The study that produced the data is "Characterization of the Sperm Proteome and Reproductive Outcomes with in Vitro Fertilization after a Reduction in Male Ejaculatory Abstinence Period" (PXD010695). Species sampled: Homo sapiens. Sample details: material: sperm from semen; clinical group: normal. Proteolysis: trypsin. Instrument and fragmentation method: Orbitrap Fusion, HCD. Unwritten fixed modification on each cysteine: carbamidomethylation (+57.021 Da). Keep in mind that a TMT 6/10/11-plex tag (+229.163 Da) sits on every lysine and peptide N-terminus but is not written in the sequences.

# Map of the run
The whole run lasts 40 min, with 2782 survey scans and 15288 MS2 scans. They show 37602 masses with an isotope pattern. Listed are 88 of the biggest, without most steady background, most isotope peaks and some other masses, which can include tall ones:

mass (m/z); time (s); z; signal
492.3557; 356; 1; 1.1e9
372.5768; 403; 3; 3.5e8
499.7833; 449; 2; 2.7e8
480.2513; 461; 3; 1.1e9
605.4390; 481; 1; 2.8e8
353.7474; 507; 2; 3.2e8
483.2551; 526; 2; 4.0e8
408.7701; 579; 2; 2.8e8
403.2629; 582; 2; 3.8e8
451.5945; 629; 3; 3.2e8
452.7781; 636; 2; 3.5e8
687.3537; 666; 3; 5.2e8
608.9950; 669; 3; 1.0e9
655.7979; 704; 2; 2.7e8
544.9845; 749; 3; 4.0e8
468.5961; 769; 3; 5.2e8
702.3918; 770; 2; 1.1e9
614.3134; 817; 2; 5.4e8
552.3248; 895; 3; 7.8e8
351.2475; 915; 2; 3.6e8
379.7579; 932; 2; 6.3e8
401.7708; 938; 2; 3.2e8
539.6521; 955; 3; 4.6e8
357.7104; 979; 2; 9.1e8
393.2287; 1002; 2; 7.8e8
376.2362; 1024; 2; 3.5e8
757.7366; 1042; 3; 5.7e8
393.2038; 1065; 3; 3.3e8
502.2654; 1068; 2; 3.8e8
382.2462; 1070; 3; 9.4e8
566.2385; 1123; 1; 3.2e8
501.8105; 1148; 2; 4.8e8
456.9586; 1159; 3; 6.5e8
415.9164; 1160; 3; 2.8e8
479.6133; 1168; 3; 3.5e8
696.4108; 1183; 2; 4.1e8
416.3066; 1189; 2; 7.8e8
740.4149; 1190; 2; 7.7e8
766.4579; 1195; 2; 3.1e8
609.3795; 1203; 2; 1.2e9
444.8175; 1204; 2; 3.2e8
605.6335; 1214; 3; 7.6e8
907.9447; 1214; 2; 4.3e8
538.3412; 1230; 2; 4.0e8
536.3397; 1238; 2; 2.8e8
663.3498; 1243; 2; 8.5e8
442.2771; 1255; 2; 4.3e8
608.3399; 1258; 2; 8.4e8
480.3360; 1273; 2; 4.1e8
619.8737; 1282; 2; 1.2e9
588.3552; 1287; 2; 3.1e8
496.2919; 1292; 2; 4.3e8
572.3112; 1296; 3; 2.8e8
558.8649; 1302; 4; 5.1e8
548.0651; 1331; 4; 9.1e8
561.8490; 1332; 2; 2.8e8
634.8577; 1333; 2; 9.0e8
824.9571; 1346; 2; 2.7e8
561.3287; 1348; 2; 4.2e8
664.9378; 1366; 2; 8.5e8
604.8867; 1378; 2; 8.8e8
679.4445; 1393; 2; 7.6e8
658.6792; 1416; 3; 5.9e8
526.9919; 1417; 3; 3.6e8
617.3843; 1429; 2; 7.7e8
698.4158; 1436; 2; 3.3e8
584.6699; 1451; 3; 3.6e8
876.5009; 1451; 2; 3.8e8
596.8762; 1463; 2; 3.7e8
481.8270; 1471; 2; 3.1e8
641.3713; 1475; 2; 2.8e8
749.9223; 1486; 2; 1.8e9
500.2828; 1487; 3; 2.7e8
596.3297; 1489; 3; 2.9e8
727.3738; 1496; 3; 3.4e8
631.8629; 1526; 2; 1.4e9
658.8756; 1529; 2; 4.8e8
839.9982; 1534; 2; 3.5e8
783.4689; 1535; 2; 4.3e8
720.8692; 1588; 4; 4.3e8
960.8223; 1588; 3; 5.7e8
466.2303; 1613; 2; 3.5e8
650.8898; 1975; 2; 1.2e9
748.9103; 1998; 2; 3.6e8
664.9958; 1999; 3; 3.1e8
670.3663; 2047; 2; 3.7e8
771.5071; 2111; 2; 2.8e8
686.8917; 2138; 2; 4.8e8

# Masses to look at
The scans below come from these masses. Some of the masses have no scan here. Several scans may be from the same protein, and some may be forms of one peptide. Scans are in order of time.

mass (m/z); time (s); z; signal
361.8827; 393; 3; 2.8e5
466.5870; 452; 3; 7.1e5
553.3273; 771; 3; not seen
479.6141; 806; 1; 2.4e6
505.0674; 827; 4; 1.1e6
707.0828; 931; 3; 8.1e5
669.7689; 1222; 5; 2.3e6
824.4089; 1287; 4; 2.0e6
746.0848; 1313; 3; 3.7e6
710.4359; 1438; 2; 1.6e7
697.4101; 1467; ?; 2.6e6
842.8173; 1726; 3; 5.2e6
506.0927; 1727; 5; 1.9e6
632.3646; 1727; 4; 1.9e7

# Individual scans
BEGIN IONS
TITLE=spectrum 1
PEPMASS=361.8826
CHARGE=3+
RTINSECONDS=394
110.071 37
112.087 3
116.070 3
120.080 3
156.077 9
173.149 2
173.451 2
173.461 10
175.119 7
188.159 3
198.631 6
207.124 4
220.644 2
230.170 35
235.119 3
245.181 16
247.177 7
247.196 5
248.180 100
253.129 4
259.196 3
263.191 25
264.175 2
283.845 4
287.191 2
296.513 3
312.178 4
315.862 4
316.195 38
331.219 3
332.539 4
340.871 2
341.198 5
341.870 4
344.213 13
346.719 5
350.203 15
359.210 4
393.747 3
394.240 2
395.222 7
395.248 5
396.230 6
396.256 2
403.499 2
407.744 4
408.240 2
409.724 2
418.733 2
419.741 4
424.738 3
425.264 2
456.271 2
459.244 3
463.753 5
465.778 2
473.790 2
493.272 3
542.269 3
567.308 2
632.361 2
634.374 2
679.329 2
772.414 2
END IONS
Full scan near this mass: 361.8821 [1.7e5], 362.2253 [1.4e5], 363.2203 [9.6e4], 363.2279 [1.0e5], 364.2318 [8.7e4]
Matched peaks: nothing assigned
Best hit: no confident match

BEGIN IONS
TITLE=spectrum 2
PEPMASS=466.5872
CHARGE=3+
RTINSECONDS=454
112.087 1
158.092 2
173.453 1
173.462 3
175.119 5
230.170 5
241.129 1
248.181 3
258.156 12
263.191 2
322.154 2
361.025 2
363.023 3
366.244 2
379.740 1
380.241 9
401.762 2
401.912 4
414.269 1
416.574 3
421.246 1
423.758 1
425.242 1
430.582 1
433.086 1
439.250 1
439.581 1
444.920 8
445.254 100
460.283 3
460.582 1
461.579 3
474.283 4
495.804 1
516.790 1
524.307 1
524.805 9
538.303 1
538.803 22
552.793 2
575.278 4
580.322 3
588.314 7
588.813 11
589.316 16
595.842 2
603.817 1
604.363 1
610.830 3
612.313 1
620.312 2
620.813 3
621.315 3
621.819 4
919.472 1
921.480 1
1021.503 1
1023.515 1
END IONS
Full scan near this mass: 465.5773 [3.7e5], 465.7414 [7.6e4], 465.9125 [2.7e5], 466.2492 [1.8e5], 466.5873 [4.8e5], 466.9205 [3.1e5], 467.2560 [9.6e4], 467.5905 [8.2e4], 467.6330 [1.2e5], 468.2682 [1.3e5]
Matched peaks: {"p-CH4SO+++": 445.254, "b6++": 538.803, "y2-CH4SO": 258.156, "b3++": 380.241, "y1": 175.119, "tag ion": 230.170, "y5-CH4SO": 575.278, "b5++": 474.283, "y2": 322.154, "y1-NH3": 158.092, "p-H2O+++": 460.582, "imm(R-NH3)": 112.087, "b4++": 423.758}
Best hit: GKDSTEM[Oxidation]R
Certainty: confident, 98%

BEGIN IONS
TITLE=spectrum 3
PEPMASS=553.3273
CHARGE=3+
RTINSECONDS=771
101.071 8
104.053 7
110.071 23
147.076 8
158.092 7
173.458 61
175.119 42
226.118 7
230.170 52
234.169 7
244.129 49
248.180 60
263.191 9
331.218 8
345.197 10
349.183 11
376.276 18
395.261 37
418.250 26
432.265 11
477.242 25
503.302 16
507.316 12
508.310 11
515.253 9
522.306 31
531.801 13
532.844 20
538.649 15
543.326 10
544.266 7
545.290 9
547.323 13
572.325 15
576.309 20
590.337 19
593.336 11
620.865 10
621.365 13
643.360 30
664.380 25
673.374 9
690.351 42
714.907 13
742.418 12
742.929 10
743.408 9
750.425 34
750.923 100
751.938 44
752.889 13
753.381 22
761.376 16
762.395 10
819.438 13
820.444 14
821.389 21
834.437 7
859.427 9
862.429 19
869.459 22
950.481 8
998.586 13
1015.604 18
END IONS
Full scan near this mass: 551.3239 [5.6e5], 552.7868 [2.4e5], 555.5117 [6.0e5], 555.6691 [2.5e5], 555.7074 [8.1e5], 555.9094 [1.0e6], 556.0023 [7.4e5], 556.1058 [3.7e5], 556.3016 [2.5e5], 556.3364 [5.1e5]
Matched peaks: {"tag ion": 230.170, "y1": 175.119, "y5++": 395.261, "b4": 643.360, "b2": 418.250, "y10++": 664.380, "b6": 869.459, "y7": 1015.604, "p-H2O+++": 547.323, "y9++ isotope": 621.365, "y7-NH3": 998.586, "y7++": 508.310, "y9++": 620.865, "imm(Q)": 101.071, "b1": 331.218, "y1-NH3": 158.092}
Best hit: TSPQPESGIKR
Certainty: probable, 95%

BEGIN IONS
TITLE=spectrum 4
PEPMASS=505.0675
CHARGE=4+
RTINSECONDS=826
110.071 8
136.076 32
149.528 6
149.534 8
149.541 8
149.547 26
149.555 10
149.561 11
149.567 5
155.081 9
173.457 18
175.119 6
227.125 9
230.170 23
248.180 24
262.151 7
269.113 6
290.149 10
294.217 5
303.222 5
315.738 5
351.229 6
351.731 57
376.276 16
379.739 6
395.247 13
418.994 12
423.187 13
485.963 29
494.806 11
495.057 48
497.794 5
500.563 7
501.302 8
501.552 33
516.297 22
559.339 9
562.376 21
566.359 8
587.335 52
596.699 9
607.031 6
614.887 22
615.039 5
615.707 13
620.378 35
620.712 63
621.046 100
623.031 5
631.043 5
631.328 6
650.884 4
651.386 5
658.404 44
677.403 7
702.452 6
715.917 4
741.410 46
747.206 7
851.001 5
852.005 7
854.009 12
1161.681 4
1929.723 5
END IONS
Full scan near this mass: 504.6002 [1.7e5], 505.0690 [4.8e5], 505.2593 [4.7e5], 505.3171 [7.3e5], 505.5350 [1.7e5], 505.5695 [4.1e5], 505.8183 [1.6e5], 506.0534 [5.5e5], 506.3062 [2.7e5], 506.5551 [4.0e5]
Matched peaks: {"b2++": 351.731, "y8++": 658.404, "b7+++": 485.963, "tag ion": 230.170, "y7++": 614.887, "y3": 562.376, "y1": 376.276, "b3++": 395.247, "y6++": 566.359, "p-H2O++++": 500.563, "y4": 677.403, "b2": 702.452, "b1++": 294.217, "y9++": 715.917}
Best hit: KDSPPKN[Deamidated]SVK
Certainty: confident, 99%

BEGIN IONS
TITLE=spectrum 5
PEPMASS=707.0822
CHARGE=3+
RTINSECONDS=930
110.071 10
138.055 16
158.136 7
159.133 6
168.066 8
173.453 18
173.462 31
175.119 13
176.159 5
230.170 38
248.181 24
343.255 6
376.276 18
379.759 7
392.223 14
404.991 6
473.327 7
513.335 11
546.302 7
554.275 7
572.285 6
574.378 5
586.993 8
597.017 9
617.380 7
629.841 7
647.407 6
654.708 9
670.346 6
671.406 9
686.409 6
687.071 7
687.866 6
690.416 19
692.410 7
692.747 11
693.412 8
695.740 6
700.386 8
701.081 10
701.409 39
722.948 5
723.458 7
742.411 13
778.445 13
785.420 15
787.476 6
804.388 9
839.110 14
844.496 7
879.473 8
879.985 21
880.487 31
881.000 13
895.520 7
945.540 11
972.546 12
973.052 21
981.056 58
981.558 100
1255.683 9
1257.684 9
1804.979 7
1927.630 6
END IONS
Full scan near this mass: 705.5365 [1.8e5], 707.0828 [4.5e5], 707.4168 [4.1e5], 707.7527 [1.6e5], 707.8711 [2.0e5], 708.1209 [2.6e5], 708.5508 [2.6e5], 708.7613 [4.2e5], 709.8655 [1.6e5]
Matched peaks: {"p-NH3+++": 701.409, "tag ion": 230.170, "b11++": 973.052, "y11++": 881.000, "y1": 175.119, "p-H2O+++": 701.081, "y7": 804.388, "b8++": 844.496, "y5": 546.302, "b7++": 787.476, "b6++": 722.948}
Best hit: EKLKEEENTVGR
Certainty: confident, 98%

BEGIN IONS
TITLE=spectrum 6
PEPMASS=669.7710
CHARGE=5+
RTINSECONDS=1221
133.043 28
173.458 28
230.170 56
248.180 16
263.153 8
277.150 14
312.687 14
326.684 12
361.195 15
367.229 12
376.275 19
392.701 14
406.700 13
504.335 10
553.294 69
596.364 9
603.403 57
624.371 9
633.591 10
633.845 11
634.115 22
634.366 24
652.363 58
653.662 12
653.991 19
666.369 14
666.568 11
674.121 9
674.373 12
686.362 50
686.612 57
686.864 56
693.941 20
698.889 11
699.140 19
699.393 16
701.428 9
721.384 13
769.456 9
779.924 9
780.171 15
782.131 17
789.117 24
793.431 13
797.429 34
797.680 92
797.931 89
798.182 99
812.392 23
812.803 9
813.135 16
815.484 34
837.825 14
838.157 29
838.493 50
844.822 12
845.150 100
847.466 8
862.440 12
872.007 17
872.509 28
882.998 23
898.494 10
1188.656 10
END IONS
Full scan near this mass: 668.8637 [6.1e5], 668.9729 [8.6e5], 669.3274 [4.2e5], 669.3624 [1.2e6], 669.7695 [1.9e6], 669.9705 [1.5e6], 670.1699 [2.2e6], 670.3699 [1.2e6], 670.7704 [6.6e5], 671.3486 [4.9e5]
Matched peaks: nothing assigned
Best hit: no reliable match

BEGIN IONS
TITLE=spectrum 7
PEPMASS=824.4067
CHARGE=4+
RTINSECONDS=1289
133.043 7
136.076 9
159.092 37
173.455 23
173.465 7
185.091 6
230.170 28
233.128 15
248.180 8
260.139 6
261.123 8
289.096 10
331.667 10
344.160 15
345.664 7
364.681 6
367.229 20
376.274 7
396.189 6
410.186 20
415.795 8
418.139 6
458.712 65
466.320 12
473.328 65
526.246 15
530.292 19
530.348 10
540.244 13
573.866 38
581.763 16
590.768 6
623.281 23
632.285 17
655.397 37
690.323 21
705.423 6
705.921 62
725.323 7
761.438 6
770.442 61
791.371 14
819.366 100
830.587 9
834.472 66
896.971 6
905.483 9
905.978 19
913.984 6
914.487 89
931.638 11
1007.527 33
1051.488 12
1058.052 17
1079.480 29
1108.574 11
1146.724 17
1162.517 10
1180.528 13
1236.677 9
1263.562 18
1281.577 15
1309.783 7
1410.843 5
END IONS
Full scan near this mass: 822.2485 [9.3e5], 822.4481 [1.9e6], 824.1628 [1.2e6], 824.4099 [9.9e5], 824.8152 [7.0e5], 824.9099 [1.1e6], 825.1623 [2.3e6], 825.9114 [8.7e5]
Matched peaks: {"b4": 819.366, "y11++": 914.487, "y10++": 834.472, "y2": 473.328, "b5++": 458.712, "y8++": 705.921, "y9++": 770.442, "y6++": 573.866, "y7++": 655.397, "imm(W)": 159.092, "y12++": 1007.527, "b6": 1079.480, "tag ion": 230.170, "b3": 690.323, "b1": 367.229, "b4++": 410.186, "y11-NH3++": 905.978, "b2": 530.292, "b8-H2O": 1263.562, "b8-H2O++": 632.285, "y13++": 1058.052, "y6": 1146.724, "b7-H2O++": 581.763, "b8": 1281.577, "int PY-CO": 233.128, "a4": 791.371, "b7": 1180.528, "b6++": 540.244, "y4++": 466.320, "a6": 1051.488, "y14++": 1108.574, "y4": 931.638, "b7-H2O": 1162.517, "int CQ": 289.096, "y5++": 530.348, "imm(Y)": 136.076, "y11-H2O++": 905.483, "y3": 830.587, "y3++": 415.795, "int PY": 261.123, "b3++": 345.664, "y1": 376.274, "imm(C(cam))": 133.043, "y7": 1309.783, "b9-H2O++": 725.323, "int CQE": 418.139, "y9-H2O++": 761.438, "b7++": 590.768, "y8": 1410.843}
Best hit: HYCEPYTTWCQETYSQTKPK
Certainty: confident, 99%

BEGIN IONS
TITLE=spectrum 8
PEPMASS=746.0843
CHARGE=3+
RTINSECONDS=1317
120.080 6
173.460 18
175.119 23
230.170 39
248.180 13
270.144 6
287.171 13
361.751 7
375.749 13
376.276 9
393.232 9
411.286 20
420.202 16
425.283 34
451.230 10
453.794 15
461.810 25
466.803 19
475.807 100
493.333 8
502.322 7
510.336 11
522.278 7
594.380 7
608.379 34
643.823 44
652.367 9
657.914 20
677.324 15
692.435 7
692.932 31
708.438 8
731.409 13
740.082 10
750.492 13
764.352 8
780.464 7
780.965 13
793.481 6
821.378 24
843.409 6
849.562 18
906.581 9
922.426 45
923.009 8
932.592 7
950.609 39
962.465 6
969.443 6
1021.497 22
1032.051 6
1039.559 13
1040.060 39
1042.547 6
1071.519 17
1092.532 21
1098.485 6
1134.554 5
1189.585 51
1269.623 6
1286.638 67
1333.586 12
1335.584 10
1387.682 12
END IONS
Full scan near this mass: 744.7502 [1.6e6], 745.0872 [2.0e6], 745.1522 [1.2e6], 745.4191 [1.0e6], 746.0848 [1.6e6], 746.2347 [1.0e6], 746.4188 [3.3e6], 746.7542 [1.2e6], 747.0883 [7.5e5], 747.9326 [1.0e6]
Matched peaks: {"b4++": 475.807, "y12": 1286.638, "y11": 1189.585, "y8": 922.426, "y12++": 643.823, "tag ion": 230.170, "b4": 950.609, "b7++": 608.379, "b3++": 425.283, "y7": 821.378, "y1": 175.119, "y9": 1021.497, "y10": 1092.532, "b8++": 657.914, "b4-H2O++": 466.803, "b3": 849.562, "y5": 677.324, "b2": 750.492, "b2++": 375.749, "y13": 1387.682, "y3": 451.230, "p-H2O+++": 740.082, "b1": 393.232, "b9++": 708.438, "y6": 764.352, "b4-H2O": 932.592, "b11++": 780.464, "imm(F)": 120.080}
Best hit: YKVTPPAVTGSPEFER
Certainty: confident, 99%

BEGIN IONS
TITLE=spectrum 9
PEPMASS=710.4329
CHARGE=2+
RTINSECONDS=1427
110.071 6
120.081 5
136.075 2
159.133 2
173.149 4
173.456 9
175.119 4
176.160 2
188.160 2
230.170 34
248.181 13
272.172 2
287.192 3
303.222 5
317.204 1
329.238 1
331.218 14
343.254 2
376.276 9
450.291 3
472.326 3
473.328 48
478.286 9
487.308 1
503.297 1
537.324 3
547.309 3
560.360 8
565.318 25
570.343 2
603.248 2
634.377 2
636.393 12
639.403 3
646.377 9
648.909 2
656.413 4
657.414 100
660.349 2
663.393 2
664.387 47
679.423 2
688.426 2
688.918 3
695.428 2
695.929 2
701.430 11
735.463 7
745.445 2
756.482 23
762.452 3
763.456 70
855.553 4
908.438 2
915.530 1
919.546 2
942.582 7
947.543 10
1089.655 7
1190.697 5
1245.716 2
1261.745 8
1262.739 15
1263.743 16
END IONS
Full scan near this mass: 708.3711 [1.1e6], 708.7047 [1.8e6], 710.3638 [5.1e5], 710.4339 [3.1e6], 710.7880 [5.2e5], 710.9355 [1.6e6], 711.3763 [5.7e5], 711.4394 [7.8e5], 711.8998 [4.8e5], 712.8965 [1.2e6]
Matched peaks: nothing assigned
Best hit: unidentified

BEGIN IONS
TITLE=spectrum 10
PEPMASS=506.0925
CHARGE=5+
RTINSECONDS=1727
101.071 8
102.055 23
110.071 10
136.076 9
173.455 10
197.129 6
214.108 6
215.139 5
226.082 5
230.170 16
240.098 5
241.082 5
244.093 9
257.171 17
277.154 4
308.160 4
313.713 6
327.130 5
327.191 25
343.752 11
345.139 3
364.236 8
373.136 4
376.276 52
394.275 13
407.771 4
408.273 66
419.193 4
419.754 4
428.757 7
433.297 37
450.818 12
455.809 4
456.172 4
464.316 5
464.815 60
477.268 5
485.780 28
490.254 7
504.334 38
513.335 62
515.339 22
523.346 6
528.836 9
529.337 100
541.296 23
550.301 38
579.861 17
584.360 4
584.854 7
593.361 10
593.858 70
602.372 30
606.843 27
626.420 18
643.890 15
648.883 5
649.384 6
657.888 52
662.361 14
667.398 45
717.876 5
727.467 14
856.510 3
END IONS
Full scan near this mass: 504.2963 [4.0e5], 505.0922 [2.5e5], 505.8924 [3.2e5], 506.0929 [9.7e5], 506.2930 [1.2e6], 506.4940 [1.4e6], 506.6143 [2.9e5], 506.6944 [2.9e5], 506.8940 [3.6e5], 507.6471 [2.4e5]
Matched peaks: {"b5++": 529.337, "b6++": 593.858, "b3++": 408.273, "y2": 513.335, "b4++": 464.815, "y1": 376.276, "b7++": 657.888, "y7++": 550.301, "y6++": 485.780, "y8++": 606.843, "y7-H2O++": 541.296, "imm(E)": 102.055, "y3": 626.420, "y2++": 257.171, "tag ion": 230.170, "y9-NH3++": 662.361, "y4": 727.467, "b2++": 343.752, "imm(H)": 110.071, "int EN": 244.093, "y4++": 364.236, "imm(Q)": 101.071, "b6-H2O++": 584.854, "y5++": 428.757, "int TL-H2O": 197.129, "y3++": 313.713, "b7-H2O++ isotope": 649.384, "b7-H2O++": 648.883, "y6-NH3++": 477.268, "int NET-H2O": 327.130, "int EN-H2O": 226.082, "int TL": 215.139, "y5-H2O++": 419.754, "int ENE": 373.136, "b4-H2O++": 455.809, "y5": 856.510, "int NET": 345.139}
Best hit: VKELEEQLENETLHK
Certainty: confident, 99%

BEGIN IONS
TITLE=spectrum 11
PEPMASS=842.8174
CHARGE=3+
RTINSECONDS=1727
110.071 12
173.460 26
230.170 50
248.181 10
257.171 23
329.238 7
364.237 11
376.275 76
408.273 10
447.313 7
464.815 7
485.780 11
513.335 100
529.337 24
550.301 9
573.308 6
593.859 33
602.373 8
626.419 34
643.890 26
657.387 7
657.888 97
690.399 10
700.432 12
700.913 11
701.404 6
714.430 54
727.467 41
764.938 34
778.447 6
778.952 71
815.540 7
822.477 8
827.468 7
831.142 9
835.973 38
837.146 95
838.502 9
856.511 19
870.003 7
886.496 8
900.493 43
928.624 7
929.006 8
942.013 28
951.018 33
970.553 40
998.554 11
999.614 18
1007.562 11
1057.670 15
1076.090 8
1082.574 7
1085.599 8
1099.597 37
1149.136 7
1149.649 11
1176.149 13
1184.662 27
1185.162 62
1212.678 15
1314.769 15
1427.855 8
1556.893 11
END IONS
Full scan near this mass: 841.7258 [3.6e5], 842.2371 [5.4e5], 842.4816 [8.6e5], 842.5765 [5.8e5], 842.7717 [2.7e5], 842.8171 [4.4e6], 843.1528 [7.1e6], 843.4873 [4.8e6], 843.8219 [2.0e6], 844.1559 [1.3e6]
The same neutral mass as scan 10, in a different charge state and at about the same time. Shared peaks include that scan's y2, y2++, y3, y4, y4++, y5, y6++ and y7++.
Matched peaks: {"y2": 513.335, "b7++": 657.888, "p-NH3+++": 837.146, "y1": 376.275, "b9++": 778.952, "b8++": 714.430, "tag ion": 230.170, "b11++": 900.493, "y4": 727.467, "y6": 970.553, "b10++": 835.973, "y7": 1099.597, "y3": 626.419, "b12++": 951.018, "b6++": 593.859, "b12-H2O++": 942.013, "b5++": 529.337, "y2++": 257.171, "y5": 856.511, "b5": 1057.670, "y8": 1212.678, "b7": 1314.769, "imm(H)": 110.071, "b13-H2O++": 998.554, "y4++": 364.237, "y6++": 485.780, "b13++": 1007.562, "b9": 1556.893, "b3++": 408.273, "y7++": 550.301, "y5-H2O": 838.502, "b8": 1427.855, "b14++": 1076.090, "b4++": 464.815, "b4": 928.624, "b3": 815.540, "y7-NH3": 1082.574, "b1": 329.238}
Best hit: VKELEEQLENETLHK
Certainty: confident, 99%

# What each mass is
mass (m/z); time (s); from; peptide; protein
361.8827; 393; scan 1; unassigned; -
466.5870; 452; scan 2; GKDSTEM[Oxidation]R; KPNA2
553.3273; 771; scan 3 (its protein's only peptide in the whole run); TSPQPESGIKR; RILPL1 (rests on one peptide)
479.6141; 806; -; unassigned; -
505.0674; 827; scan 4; KDSPPKN[Deamidated]SVK; APOO
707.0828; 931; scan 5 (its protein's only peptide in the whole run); EKLKEEENTVGR; FN3K (rests on one peptide)
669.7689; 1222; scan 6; unassigned; -
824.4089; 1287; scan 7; HYCEPYTTWCQETYSQTKPK; APOO
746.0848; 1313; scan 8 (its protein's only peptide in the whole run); YKVTPPAVTGSPEFER; MGST2 (rests on one peptide)
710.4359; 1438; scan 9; unassigned; -
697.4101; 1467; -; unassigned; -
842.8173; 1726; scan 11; VKELEEQLENETLHK; SHTN1
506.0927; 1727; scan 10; VKELEEQLENETLHK; SHTN1
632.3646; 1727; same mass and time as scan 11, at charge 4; VKELEEQLENETLHK; SHTN1

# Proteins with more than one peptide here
- Scans 4 and 7: 2 peptides of MICOS complex subunit MIC26 (APOO, Q9BUR5). These scans cover residues 27-36 and 69-88 of its 198 residues.